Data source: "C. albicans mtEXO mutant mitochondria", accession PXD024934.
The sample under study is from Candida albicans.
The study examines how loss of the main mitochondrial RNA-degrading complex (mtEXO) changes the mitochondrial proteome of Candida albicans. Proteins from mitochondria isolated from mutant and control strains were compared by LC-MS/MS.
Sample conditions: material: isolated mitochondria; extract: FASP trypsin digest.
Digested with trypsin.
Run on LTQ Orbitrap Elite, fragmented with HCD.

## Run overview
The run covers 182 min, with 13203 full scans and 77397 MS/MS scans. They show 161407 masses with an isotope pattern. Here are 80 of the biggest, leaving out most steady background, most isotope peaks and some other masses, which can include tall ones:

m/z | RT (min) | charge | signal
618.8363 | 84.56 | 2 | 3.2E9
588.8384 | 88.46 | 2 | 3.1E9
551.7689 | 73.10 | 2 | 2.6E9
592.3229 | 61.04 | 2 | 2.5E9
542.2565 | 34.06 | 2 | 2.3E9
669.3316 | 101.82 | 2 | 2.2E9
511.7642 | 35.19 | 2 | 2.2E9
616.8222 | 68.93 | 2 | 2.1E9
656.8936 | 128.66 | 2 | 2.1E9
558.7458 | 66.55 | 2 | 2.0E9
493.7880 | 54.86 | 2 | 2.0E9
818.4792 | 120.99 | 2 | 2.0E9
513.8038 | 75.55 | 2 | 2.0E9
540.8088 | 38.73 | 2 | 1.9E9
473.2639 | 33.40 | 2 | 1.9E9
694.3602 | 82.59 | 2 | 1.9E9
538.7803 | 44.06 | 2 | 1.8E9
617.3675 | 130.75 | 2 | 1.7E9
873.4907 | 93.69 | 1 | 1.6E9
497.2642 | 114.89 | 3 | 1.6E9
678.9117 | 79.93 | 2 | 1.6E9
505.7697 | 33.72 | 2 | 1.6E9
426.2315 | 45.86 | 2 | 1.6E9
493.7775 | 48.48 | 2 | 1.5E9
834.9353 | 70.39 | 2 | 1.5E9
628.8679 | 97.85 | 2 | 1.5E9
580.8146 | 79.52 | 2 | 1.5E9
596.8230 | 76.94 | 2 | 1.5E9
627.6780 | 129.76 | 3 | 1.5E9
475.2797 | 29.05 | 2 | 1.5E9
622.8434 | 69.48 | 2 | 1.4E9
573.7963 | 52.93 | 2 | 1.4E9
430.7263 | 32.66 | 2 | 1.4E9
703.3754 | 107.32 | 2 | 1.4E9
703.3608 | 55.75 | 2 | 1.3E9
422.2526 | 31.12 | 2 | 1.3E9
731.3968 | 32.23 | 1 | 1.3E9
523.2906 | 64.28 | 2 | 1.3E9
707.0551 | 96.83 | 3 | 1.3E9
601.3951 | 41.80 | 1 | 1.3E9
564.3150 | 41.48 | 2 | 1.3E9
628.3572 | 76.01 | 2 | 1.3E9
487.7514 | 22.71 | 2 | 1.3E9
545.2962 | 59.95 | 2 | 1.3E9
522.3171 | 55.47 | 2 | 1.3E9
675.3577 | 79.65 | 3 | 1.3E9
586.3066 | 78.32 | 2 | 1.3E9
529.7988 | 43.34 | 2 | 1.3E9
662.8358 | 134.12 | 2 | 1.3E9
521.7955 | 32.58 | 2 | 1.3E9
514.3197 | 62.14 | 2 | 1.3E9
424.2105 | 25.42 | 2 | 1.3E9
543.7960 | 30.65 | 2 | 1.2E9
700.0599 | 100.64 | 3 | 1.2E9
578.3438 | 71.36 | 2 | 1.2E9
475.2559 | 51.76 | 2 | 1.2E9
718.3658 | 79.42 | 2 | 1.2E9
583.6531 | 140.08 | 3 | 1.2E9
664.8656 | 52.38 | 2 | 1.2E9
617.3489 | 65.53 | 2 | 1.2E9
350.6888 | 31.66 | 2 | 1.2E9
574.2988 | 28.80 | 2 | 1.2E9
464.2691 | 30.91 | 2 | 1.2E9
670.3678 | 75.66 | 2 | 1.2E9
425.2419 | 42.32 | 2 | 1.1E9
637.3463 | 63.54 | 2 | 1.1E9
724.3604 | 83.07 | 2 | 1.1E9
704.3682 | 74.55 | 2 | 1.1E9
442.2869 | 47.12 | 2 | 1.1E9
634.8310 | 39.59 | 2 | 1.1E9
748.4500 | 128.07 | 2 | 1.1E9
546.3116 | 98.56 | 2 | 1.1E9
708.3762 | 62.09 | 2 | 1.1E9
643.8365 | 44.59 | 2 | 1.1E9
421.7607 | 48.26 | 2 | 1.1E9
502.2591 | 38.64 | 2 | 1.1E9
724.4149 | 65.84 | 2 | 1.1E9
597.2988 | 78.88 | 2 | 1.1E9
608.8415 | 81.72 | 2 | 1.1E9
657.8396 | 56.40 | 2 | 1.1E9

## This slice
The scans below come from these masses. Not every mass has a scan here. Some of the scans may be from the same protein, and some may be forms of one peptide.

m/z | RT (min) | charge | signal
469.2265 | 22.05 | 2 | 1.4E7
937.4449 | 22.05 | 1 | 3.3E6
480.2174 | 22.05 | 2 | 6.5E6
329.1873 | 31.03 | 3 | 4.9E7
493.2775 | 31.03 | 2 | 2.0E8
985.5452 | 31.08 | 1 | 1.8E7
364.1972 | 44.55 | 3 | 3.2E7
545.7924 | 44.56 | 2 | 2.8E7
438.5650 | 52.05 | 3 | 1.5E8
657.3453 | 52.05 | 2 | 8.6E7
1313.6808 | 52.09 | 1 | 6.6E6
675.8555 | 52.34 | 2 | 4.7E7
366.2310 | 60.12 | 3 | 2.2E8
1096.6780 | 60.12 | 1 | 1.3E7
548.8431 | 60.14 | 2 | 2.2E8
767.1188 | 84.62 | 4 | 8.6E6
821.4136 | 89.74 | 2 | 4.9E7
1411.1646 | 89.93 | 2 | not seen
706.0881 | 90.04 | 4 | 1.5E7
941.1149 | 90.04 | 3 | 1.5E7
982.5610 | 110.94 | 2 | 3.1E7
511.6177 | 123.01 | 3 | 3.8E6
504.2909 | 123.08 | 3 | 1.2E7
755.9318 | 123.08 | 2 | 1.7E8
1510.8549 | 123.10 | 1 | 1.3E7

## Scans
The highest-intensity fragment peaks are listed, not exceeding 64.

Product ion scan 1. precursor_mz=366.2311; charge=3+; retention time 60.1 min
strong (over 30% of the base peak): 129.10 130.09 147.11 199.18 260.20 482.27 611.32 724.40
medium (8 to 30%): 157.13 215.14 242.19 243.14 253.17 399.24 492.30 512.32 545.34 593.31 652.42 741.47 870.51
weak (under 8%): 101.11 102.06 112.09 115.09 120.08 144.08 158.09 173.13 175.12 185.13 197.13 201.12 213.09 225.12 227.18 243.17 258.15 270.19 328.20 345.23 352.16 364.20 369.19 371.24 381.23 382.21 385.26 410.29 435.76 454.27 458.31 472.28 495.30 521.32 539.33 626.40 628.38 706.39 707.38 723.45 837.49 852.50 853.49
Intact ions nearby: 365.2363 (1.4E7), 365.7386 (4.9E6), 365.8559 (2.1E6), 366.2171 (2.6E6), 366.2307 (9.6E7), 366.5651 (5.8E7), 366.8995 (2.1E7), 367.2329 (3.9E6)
First choice: ILEIRPDIK, probability 0.99
Peak annotations: 147.11 -> y1+ | 260.20 -> y2+ | 472.28 -> y4+ | 628.38 -> y5+ | 741.47 -> y6+ | 371.24 -> y6++ | 870.51 -> y7+ | 435.76 -> y7++ | 492.30 -> y8++ | 227.18 -> b2+ | 837.49 -> b7+ | 129.10 -> y1-H2O+ | 130.09 -> y1-NH3+ | 242.19 -> y2-H2O+ | 243.17 -> y2-NH3+ | 454.27 -> y4-H2O+ | 723.45 -> y6-H2O+ | 852.50 -> y7-H2O+ | 199.18 -> a2+ | 369.19 -> int. RPD | 381.23 -> int. EIR-H2O | 399.24 -> int. EIR | 482.27 -> int. IRPD | 512.32 -> int. LEIR | 101.11 -> imm. K | 102.06 -> imm. E | 112.09 -> imm. R-NH3

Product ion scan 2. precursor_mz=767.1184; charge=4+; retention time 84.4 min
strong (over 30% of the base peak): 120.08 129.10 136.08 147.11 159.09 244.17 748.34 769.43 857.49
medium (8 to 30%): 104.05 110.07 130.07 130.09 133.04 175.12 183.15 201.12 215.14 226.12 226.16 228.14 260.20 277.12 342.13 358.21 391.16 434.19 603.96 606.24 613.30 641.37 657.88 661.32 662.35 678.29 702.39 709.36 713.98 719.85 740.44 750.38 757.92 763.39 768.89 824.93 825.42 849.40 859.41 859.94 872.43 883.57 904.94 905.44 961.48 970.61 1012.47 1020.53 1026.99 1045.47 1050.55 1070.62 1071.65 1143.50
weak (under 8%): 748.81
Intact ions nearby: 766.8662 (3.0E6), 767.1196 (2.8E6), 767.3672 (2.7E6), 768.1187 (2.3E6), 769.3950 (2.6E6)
First choice: DKQSLHYPKPEDPIC(+57.02)IMYTSGSTGDPK with an M+1 precursor, probability 0.99
Peak annotations: 147.11 -> y1+ | 244.17 -> y2+ | 661.32 -> y7+ | 748.34 -> y8+ | 849.40 -> y9+ | 1012.47 -> y10+ | 1143.50 -> y11+ | 709.36 -> b6+ | 872.43 -> b7+ | 662.35 -> b11++ | 719.85 -> b12++ | 824.93 -> b14++ | 904.94 -> b15++ | 961.48 -> b16++ | 1026.99 -> b17++ | 129.10 -> y1-H2O+ | 130.09 -> y1-NH3+ | 226.16 -> y2-H2O+ | 226.12 -> b2-H2O+ | 342.13 -> int. PED | 104.05 -> imm. M | 110.07 -> imm. H | 133.04 -> imm. C(cam) | 136.08 -> imm. Y | 905.44 -> b15++ M+1

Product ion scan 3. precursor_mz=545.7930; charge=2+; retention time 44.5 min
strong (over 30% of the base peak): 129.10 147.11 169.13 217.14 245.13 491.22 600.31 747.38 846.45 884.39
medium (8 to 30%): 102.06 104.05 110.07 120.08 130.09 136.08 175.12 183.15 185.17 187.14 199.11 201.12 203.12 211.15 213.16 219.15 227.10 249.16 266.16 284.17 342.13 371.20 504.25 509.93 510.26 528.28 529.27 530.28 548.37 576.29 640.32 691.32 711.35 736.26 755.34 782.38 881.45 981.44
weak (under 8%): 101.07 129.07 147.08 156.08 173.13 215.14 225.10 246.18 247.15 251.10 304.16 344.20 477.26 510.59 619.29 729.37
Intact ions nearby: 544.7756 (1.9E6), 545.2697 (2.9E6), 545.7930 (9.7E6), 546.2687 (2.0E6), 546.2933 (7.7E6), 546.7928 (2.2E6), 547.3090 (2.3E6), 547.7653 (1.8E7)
First choice: LMVFAGTSHK, probability 0.99
Peak annotations: 147.11 -> y1+ | 284.17 -> y2+ | 371.20 -> y3+ | 529.27 -> y5+ | 600.31 -> y6+ | 747.38 -> y7+ | 846.45 -> y8+ | 245.13 -> b2+ | 344.20 -> b3+ | 129.10 -> y1-H2O+ | 130.09 -> y1-NH3+ | 266.16 -> y2-H2O+ | 729.37 -> y7-H2O+ | 217.14 -> a2+ | 104.05 -> imm. M | 110.07 -> imm. H | 120.08 -> imm. F

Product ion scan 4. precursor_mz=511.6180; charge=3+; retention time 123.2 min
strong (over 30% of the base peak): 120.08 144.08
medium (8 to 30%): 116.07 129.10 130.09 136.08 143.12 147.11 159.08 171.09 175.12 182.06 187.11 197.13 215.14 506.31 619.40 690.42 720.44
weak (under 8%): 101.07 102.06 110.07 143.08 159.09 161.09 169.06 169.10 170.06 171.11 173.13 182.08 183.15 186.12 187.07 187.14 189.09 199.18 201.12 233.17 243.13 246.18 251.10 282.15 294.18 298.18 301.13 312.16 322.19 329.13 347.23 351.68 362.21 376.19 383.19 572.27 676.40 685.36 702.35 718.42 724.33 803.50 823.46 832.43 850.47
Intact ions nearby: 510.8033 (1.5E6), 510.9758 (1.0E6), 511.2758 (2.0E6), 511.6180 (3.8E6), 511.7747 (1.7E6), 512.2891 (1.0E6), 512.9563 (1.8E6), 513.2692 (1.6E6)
First choice: unassigned

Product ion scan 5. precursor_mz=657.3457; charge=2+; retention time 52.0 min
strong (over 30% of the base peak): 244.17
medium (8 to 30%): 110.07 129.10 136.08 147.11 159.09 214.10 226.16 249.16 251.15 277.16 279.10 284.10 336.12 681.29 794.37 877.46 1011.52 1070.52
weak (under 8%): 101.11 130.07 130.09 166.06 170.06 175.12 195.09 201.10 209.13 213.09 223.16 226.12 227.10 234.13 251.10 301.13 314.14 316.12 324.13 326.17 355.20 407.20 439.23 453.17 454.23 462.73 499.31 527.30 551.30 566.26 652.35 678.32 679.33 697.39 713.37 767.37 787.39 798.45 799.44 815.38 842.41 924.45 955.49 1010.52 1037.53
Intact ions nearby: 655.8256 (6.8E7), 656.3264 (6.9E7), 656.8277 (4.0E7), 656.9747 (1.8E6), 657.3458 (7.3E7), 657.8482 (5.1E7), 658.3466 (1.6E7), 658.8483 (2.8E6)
First choice: YIIHGEEIDPK, probability 0.99
Peak annotations: 147.11 -> y1+ | 244.17 -> y2+ | 787.39 -> y7+ | 924.45 -> y8+ | 462.73 -> y8++ | 1037.53 -> y9+ | 277.16 -> b2+ | 527.30 -> b4+ | 713.37 -> b6+ | 842.41 -> b7+ | 955.49 -> b8+ | 1070.52 -> b9+ | 129.10 -> y1-H2O+ | 130.09 -> y1-NH3+ | 226.16 -> y2-H2O+ | 249.16 -> a2+ | 499.31 -> a4+ | 195.09 -> int. HG | 213.09 -> int. DP | 223.16 -> int. IH-CO | 251.15 -> int. IH | 316.12 -> int. GEE | 324.13 -> int. HGE | 326.17 -> int. IDP | 453.17 -> int. HGEE | 101.11 -> imm. K | 110.07 -> imm. H | 136.08 -> imm. Y
Looks chimeric with: YDGVPQTAAAYR [z=2] - 175.12 -> y1+ | 279.10 -> b2+ | 336.12 -> b3+ | 551.30 -> y5+ | 652.35 -> y6+ | 877.46 -> y8+

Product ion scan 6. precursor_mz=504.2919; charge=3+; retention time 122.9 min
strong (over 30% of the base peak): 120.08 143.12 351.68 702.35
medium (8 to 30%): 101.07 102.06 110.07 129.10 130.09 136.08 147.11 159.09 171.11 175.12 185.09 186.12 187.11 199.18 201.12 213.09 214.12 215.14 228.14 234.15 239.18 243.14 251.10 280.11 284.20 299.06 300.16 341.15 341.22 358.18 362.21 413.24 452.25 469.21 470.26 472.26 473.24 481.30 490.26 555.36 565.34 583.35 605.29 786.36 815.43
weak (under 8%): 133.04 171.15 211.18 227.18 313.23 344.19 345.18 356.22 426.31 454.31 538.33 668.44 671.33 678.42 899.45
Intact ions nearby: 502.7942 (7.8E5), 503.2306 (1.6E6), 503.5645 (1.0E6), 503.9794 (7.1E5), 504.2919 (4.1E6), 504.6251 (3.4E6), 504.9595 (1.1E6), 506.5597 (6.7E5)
First choice: GLLELGLLPDQQSK, probability 0.98
Peak annotations: 147.11 -> y1+ | 234.15 -> y2+ | 362.21 -> y3+ | 490.26 -> y4+ | 605.29 -> y5+ | 702.35 -> y6+ | 351.68 -> y6++ | 815.43 -> y7+ | 171.11 -> b2+ | 284.20 -> b3+ | 413.24 -> b4+ | 583.35 -> b6+ | 129.10 -> y1-H2O+ | 130.09 -> y1-NH3+ | 344.19 -> y3-H2O+ | 345.18 -> y3-NH3+ | 472.26 -> y4-H2O+ | 473.24 -> y4-NH3+ | 565.34 -> b6-H2O+ | 678.42 -> b7-H2O+ | 143.12 -> a2+ | 555.36 -> a6+ | 185.09 -> int. PD-CO | 199.18 -> int. LL-CO | 213.09 -> int. PD | 215.14 -> int. LE-CO | 227.18 -> int. LL | 243.14 -> int. LE | 300.16 -> int. ELG | 341.15 -> int. PDQ | 356.22 -> int. LLE | 469.21 -> int. PDQQ | 101.07 -> imm. Q | 102.06 -> imm. E

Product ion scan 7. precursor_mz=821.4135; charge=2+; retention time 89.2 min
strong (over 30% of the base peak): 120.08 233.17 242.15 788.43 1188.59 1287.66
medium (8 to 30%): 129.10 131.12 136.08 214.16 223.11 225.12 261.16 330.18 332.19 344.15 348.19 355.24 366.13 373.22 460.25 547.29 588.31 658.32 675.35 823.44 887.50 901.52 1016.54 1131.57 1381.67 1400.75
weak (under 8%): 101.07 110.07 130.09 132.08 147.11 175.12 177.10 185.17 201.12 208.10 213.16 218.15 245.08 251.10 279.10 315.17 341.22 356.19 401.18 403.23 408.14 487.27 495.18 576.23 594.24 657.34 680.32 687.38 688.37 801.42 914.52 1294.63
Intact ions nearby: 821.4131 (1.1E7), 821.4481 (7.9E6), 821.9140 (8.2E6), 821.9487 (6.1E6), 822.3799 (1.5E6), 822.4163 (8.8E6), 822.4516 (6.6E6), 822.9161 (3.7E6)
First choice: FISYDEVIQSGANAK, probability 0.99
Peak annotations: 147.11 -> y1+ | 218.15 -> y2+ | 332.19 -> y3+ | 403.23 -> y4+ | 460.25 -> y5+ | 547.29 -> y6+ | 675.35 -> y7+ | 788.43 -> y8+ | 887.50 -> y9+ | 1016.54 -> y10+ | 1131.57 -> y11+ | 1294.63 -> y12+ | 1381.67 -> y13+ | 261.16 -> b2+ | 348.19 -> b3+ | 129.10 -> y1-H2O+ | 130.09 -> y1-NH3+ | 201.12 -> y2-NH3+ | 315.17 -> y3-NH3+ | 657.34 -> y7-H2O+ | 658.32 -> y7-NH3+ | 330.18 -> b3-H2O+ | 233.17 -> a2+ | 185.17 -> int. VI-CO | 213.16 -> int. VI | 223.11 -> int. SY-CO | 245.08 -> int. DE | 251.10 -> int. SY | 279.10 -> int. YD | 341.22 -> int. VIQ | 344.15 -> int. DEV | 366.13 -> int. SYD | 408.14 -> int. YDE | 495.18 -> int. SYDE | 101.07 -> imm. Q | 120.08 -> imm. F | 136.08 -> imm. Y
Looks chimeric with: IQIVGDDLTVTNPTR [z=2] - 175.12 -> y1+ | 242.15 -> b2+ | 355.24 -> b3+ | 373.22 -> y3+ | 487.27 -> y4+ | 588.31 -> y5+ | 687.38 -> y6+ | 901.52 -> y8+ | 1188.59 -> y11+ | 1287.66 -> y12+ | 1400.75 -> y13+

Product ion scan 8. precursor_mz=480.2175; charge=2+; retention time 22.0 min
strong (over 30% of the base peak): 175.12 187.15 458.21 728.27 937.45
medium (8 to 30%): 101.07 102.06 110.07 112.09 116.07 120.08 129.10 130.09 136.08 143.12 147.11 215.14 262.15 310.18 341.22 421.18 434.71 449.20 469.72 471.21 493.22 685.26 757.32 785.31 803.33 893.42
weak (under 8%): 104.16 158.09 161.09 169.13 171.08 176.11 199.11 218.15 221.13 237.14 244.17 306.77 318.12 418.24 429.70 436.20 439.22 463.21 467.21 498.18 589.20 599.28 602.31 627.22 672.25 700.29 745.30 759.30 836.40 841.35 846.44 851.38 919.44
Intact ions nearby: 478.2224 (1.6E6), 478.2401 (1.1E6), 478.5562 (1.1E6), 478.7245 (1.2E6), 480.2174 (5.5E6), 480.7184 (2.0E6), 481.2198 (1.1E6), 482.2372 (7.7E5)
First choice: TLTEASC(+57.02)R and a sodium ion in place of a proton (+21.982 Da), position not fixed by the fragments, probability 0.90
Peak annotations: 175.12 -> y1+ | 493.22 -> y4+ | 745.30 -> y6+ | 429.70 -> y7++ | 215.14 -> b2+ | 467.21 -> b4+ | 785.31 -> b7+ | 158.09 -> y1-NH3+ | 318.12 -> y2-NH3+ | 627.22 -> y5-NH3+ | 728.27 -> y6-NH3+ | 841.35 -> y7-NH3+ | 421.18 -> y7-NH3++ | 449.20 -> b4-H2O+ | 187.15 -> a2+ | 439.22 -> a4+ | 757.32 -> a7+ | 471.21 -> precursor-H2O++ | 112.09 -> imm. R-NH3

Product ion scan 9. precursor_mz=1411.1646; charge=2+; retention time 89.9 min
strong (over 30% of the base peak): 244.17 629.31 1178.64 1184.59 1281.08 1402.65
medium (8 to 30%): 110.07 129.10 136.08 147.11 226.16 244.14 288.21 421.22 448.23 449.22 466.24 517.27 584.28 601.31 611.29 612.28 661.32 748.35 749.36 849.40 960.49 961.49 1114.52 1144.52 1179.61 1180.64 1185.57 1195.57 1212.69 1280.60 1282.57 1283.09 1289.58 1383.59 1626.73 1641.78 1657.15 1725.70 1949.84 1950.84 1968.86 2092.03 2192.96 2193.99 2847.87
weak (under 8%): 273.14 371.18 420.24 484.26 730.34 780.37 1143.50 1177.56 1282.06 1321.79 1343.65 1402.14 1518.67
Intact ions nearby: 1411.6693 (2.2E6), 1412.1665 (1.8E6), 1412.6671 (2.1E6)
First choice: QSLHYPKPEDPIC(+57.02)IMYTSGSTGDPK, probability 0.90
Peak annotations: 147.11 -> y1+ | 244.17 -> y2+ | 517.27 -> y5+ | 661.32 -> y7+ | 748.35 -> y8+ | 849.40 -> y9+ | 1143.50 -> y11+ | 1626.73 -> y15+ | 466.24 -> b4+ | 629.31 -> b5+ | 1195.57 -> b10+ | 1289.58 -> b23++ | 129.10 -> y1-H2O+ | 226.16 -> y2-H2O+ | 730.34 -> y8-H2O+ | 1949.84 -> y18-H2O+ | 1950.84 -> y18-NH3+ | 448.23 -> b4-H2O+ | 449.22 -> b4-NH3+ | 611.29 -> b5-H2O+ | 612.28 -> b5-NH3+ | 1177.56 -> b10-H2O+ | 1144.52 -> b20-NH3++ | 1280.60 -> b23-H2O++ | 1281.08 -> b23-NH3++ | 601.31 -> a5+ | 1402.14 -> precursor-H2O++ | 1402.65 -> precursor-NH3++ | 110.07 -> imm. H | 136.08 -> imm. Y

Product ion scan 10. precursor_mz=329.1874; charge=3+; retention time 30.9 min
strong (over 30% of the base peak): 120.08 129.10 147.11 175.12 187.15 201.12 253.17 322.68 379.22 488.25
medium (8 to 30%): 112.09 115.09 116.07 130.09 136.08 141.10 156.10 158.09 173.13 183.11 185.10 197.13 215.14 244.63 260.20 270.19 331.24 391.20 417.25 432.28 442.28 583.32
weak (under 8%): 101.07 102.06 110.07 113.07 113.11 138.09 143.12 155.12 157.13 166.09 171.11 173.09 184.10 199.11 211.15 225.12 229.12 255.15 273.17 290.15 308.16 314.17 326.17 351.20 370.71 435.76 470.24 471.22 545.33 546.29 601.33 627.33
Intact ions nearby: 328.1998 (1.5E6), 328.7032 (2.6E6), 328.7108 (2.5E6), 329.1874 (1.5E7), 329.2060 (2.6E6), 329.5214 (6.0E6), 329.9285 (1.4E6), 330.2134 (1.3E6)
First choice: DLIRPTDR, probability 0.99
Peak annotations: 175.12 -> y1+ | 290.15 -> y2+ | 391.20 -> y3+ | 488.25 -> y4+ | 244.63 -> y4++ | 322.68 -> y5++ | 379.22 -> y6++ | 435.76 -> y7++ | 229.12 -> b2+ | 158.09 -> y1-NH3+ | 470.24 -> y4-H2O+ | 471.22 -> y4-NH3+ | 627.33 -> y5-NH3+ | 314.17 -> y5-NH3++ | 370.71 -> y6-NH3++ | 201.12 -> a2+ | 112.09 -> imm. R-NH3

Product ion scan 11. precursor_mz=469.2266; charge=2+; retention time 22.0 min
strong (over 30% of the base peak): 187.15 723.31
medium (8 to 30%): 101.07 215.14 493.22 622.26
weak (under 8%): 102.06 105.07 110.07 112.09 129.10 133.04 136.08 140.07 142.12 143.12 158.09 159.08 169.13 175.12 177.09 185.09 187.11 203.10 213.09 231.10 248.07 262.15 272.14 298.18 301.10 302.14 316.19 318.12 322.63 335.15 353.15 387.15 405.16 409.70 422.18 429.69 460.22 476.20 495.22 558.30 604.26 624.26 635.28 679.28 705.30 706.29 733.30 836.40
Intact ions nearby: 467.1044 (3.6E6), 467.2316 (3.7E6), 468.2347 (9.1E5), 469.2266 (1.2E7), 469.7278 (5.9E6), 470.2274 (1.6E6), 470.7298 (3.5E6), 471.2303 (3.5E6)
Relative to scan 8, this peptide measures about 21.98 Da lighter. Recurring here: scan 8's b2+, y1+ and y4+. Shifted by that mass: scan 8's y6+ to 723.31.
First choice: TLTEASC(+57.02)R, probability 0.99
Peak annotations: 175.12 -> y1+ | 335.15 -> y2+ | 422.18 -> y3+ | 493.22 -> y4+ | 622.26 -> y5+ | 723.31 -> y6+ | 836.40 -> y7+ | 215.14 -> b2+ | 316.19 -> b3+ | 158.09 -> y1-NH3+ | 318.12 -> y2-NH3+ | 405.16 -> y3-NH3+ | 476.20 -> y4-NH3+ | 604.26 -> y5-H2O+ | 705.30 -> y6-H2O+ | 706.29 -> y6-NH3+ | 353.15 -> y6-H2O++ | 409.70 -> y7-H2O++ | 298.18 -> b3-H2O+ | 187.15 -> a2+ | 460.22 -> precursor-H2O++ | 159.08 -> int. AS | 203.10 -> int. TE-CO | 213.09 -> int. TE-H2O | 231.10 -> int. TE | 248.07 -> int. SC(+57.02) | 302.14 -> int. TEA | 102.06 -> imm. E | 112.09 -> imm. R-NH3 | 133.04 -> imm. C(cam)

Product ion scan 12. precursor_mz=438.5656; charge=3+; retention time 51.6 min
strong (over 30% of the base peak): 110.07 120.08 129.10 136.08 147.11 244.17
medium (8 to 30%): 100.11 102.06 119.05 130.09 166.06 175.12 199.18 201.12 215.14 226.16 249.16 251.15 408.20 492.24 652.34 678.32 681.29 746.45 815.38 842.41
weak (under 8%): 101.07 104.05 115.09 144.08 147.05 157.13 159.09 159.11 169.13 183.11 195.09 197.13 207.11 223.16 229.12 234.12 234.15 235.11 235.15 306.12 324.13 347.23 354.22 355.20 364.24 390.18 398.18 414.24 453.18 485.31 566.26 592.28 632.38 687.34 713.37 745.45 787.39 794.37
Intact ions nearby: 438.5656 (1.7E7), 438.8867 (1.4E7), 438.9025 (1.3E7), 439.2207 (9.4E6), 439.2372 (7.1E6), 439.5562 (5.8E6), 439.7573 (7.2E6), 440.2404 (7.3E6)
Same neutral mass as scan 5, at another charge and at about the same time. Shared peaks include that scan's b6+, b7+, y1+, y2+ and y7+.
First choice: YIIHGEEIDPK, probability 0.99
Peak annotations: 147.11 -> y1+ | 244.17 -> y2+ | 787.39 -> y7+ | 713.37 -> b6+ | 842.41 -> b7+ | 129.10 -> y1-H2O+ | 130.09 -> y1-NH3+ | 226.16 -> y2-H2O+ | 249.16 -> a2+ | 195.09 -> int. HG | 201.12 -> int. ID-CO | 223.16 -> int. IH-CO | 229.12 -> int. ID | 251.15 -> int. IH | 324.13 -> int. HGE | 364.24 -> int. IIH | 453.18 -> int. HGEE | 102.06 -> imm. E | 110.07 -> imm. H | 136.08 -> imm. Y

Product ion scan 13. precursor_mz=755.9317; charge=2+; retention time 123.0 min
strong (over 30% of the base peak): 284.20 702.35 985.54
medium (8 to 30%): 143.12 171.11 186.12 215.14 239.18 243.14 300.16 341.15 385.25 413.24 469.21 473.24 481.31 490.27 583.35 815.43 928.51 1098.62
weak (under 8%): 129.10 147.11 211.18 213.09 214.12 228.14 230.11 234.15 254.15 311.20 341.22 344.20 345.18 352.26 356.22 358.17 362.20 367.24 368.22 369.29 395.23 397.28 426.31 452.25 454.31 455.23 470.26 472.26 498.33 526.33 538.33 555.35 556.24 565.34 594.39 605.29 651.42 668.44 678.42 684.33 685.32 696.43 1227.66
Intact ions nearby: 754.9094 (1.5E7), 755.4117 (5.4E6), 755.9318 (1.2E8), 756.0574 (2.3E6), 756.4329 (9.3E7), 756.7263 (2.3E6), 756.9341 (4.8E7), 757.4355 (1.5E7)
Same neutral mass as scan 6, at another charge and at about the same time. The peaks in common include that scan's b6+, y1+, y2+, y3+, y4+, y5+, y6+ and y7+.
First choice: GLLELGLLPDQQSK, probability 0.99
Peak annotations: 147.11 -> y1+ | 234.15 -> y2+ | 362.20 -> y3+ | 490.27 -> y4+ | 605.29 -> y5+ | 702.35 -> y6+ | 815.43 -> y7+ | 928.51 -> y8+ | 985.54 -> y9+ | 1098.62 -> y10+ | 1227.66 -> y11+ | 171.11 -> b2+ | 284.20 -> b3+ | 413.24 -> b4+ | 526.33 -> b5+ | 583.35 -> b6+ | 696.43 -> b7+ | 129.10 -> y1-H2O+ | 344.20 -> y3-H2O+ | 345.18 -> y3-NH3+ | 472.26 -> y4-H2O+ | 473.24 -> y4-NH3+ | 684.33 -> y6-H2O+ | 685.32 -> y6-NH3+ | 395.23 -> b4-H2O+ | 565.34 -> b6-H2O+ | 678.42 -> b7-H2O+ | 143.12 -> a2+ | 385.25 -> a4+ | 498.33 -> a5+ | 555.35 -> a6+ | 668.44 -> a7+ | 213.09 -> int. PD | 215.14 -> int. LE-CO | 243.14 -> int. LE | 300.16 -> int. ELG | 341.15 -> int. PDQ | 356.22 -> int. LLE | 397.28 -> int. LGLL | 469.21 -> int. PDQQ | 556.24 -> int. PDQQS

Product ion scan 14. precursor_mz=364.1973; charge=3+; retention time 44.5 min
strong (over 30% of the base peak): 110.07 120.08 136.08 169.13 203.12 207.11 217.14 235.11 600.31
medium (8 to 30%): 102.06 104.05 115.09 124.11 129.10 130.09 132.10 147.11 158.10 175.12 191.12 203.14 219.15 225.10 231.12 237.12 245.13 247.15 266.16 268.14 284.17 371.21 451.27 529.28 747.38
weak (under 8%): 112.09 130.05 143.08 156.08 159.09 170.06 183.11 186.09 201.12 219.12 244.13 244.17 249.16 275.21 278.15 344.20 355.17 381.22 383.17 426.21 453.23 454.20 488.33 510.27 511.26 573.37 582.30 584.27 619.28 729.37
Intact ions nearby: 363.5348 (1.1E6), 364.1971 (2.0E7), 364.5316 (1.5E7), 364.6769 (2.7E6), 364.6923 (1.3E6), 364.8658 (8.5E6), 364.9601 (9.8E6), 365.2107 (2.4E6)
The same neutral mass as scan 3, in a different charge state and at about the same time. Shared peaks include scan 3's b2+, b3+, y1+, y2+, y3+, y5+, y6+ and y7+.
First choice: LMVFAGTSHK, probability 0.99
Peak annotations: 147.11 -> y1+ | 284.17 -> y2+ | 371.21 -> y3+ | 529.28 -> y5+ | 600.31 -> y6+ | 747.38 -> y7+ | 245.13 -> b2+ | 344.20 -> b3+ | 129.10 -> y1-H2O+ | 130.09 -> y1-NH3+ | 266.16 -> y2-H2O+ | 511.26 -> y5-H2O+ | 582.30 -> y6-H2O+ | 729.37 -> y7-H2O+ | 217.14 -> a2+ | 383.17 -> int. GTSH | 104.05 -> imm. M | 110.07 -> imm. H | 120.08 -> imm. F

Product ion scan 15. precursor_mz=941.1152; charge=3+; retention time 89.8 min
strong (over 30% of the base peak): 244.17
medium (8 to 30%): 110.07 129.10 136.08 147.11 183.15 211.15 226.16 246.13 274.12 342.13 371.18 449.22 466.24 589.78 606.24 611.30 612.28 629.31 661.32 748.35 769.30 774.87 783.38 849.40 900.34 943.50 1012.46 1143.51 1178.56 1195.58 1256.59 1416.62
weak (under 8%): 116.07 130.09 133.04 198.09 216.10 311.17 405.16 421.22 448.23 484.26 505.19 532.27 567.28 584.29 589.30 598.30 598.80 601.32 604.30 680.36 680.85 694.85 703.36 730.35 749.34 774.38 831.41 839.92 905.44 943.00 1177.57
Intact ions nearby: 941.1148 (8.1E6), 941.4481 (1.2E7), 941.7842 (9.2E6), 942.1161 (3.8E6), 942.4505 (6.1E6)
The same neutral mass as scan 9, at another charge and at about the same time. Shared peaks include scan 9's b5+, b10+, y1+, y2+, y7+, y8+, y9+ and y11+.
First choice: QSLHYPKPEDPIC(+57.02)IMYTSGSTGDPK, probability 0.99
Peak annotations: 147.11 -> y1+ | 244.17 -> y2+ | 604.30 -> y6+ | 661.32 -> y7+ | 748.35 -> y8+ | 849.40 -> y9+ | 1012.46 -> y10+ | 1143.51 -> y11+ | 1256.59 -> y12+ | 1416.62 -> y13+ | 216.10 -> b2+ | 466.24 -> b4+ | 629.31 -> b5+ | 1195.58 -> b10+ | 598.30 -> b10++ | 703.36 -> b12++ | 783.38 -> b13++ | 839.92 -> b14++ | 905.44 -> b15++ | 129.10 -> y1-H2O+ | 130.09 -> y1-NH3+ | 226.16 -> y2-H2O+ | 730.35 -> y8-H2O+ | 198.09 -> b2-H2O+ | 311.17 -> b3-H2O+ | 448.23 -> b4-H2O+ | 449.22 -> b4-NH3+ | 611.30 -> b5-H2O+ | 612.28 -> b5-NH3+ | 532.27 -> b9-NH3++ | 1177.57 -> b10-H2O+ | 589.30 -> b10-H2O++ | 589.78 -> b10-NH3++ | 694.85 -> b12-NH3++ | 774.38 -> b13-H2O++ | 774.87 -> b13-NH3++ | 831.41 -> b14-NH3++ | 601.32 -> a5+ | 183.15 -> int. PI-CO | 211.15 -> int. PI | 246.13 -> int. IC(+57.02)-CO | 274.12 -> int. IC(+57.02) | 342.13 -> int. PED | 371.18 -> int. PIC(+57.02) | 405.16 -> int. C(+57.02)IM | 484.26 -> int. PIC(+57.02)I | 567.28 -> int. PKPED | 110.07 -> imm. H | 133.04 -> imm. C(cam) | 136.08 -> imm. Y | 598.80 -> b10++ M+1

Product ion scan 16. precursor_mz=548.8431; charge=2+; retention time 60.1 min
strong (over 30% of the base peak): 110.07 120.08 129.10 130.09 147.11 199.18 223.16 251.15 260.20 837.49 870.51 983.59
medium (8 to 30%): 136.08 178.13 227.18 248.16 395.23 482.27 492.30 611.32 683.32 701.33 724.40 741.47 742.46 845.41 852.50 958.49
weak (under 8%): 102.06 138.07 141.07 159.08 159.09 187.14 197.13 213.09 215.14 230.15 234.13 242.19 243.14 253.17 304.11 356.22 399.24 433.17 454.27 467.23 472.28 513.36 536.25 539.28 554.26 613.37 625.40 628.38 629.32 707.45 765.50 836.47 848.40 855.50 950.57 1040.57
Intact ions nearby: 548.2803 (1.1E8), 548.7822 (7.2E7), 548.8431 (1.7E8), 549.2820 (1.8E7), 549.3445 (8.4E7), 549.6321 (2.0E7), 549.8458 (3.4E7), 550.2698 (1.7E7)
Same neutral mass as scan 1, in a different charge state and at about the same time. Shared peaks include scan 1's b7+, y1+, y2+, y4+, y5+, y6+, y7+ and y8++.
First choice: ILEIRPDIK, probability 0.99
Peak annotations: 147.11 -> y1+ | 260.20 -> y2+ | 472.28 -> y4+ | 628.38 -> y5+ | 741.47 -> y6+ | 870.51 -> y7+ | 983.59 -> y8+ | 492.30 -> y8++ | 227.18 -> b2+ | 356.22 -> b3+ | 625.40 -> b5+ | 837.49 -> b7+ | 950.57 -> b8+ | 129.10 -> y1-H2O+ | 130.09 -> y1-NH3+ | 242.19 -> y2-H2O+ | 454.27 -> y4-H2O+ | 852.50 -> y7-H2O+ | 199.18 -> a2+ | 213.09 -> int. PD | 215.14 -> int. LE-CO | 243.14 -> int. LE | 399.24 -> int. EIR | 482.27 -> int. IRPD | 102.06 -> imm. E
Looks chimeric with: HLTDSFFTK [z=2] - 248.16 -> y2+ | 251.15 -> b2+ | 395.23 -> y3+ | 467.23 -> b4+ | 554.26 -> b5+ | 701.33 -> b6+ | 845.41 -> y7+ | 848.40 -> b7+

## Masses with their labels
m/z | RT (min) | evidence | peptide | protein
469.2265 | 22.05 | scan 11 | TLTEASC(+57.02)R | FAA4
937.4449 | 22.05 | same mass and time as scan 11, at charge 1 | TLTEASC(+57.02)R | FAA4
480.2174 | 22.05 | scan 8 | TLTEASC(+57.02)R with a sodium ion in place of a proton (+21.982 Da); the site is not settled | FAA4
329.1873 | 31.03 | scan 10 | DLIRPTDR | FAA4
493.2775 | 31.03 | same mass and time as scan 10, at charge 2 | DLIRPTDR | FAA4
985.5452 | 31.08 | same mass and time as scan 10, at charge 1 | DLIRPTDR | FAA4
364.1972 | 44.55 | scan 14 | LMVFAGTSHK | FAA4
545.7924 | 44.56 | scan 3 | LMVFAGTSHK | FAA4
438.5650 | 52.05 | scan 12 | YIIHGEEIDPK | FAA4
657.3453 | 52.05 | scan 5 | YIIHGEEIDPK | FAA4
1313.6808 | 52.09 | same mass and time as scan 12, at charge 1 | YIIHGEEIDPK | FAA4
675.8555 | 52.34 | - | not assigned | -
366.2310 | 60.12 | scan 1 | ILEIRPDIK | FAA4
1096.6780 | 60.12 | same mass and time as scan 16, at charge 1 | ILEIRPDIK | FAA4
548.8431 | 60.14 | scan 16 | ILEIRPDIK | FAA4
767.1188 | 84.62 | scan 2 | DKQSLHYPKPEDPIC(+57.02)IMYTSGSTGDPK with an M+1 precursor | FAA4
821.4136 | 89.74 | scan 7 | FISYDEVIQSGANAK | FAA4
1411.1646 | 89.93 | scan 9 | QSLHYPKPEDPIC(+57.02)IMYTSGSTGDPK | FAA4
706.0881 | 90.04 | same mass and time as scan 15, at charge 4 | QSLHYPKPEDPIC(+57.02)IMYTSGSTGDPK | FAA4
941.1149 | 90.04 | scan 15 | QSLHYPKPEDPIC(+57.02)IMYTSGSTGDPK | FAA4
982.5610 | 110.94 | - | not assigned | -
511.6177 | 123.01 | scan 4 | not assigned | -
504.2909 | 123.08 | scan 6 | GLLELGLLPDQQSK | FAA4
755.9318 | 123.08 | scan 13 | GLLELGLLPDQQSK | FAA4
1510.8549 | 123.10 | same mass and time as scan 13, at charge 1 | GLLELGLLPDQQSK | FAA4

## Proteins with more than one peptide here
- Scans 1, 2, 3, 5, 6, 7, 8, 9, 10, 11, 12, 13, 14, 15 and 16: 9 peptides of Long-chain fatty acid-CoA ligase (FAA4, A0A1D8PU56). These scans cover residues 113-136, 197-207, 226-276, 299-306 and 339-346 of its 696 residues.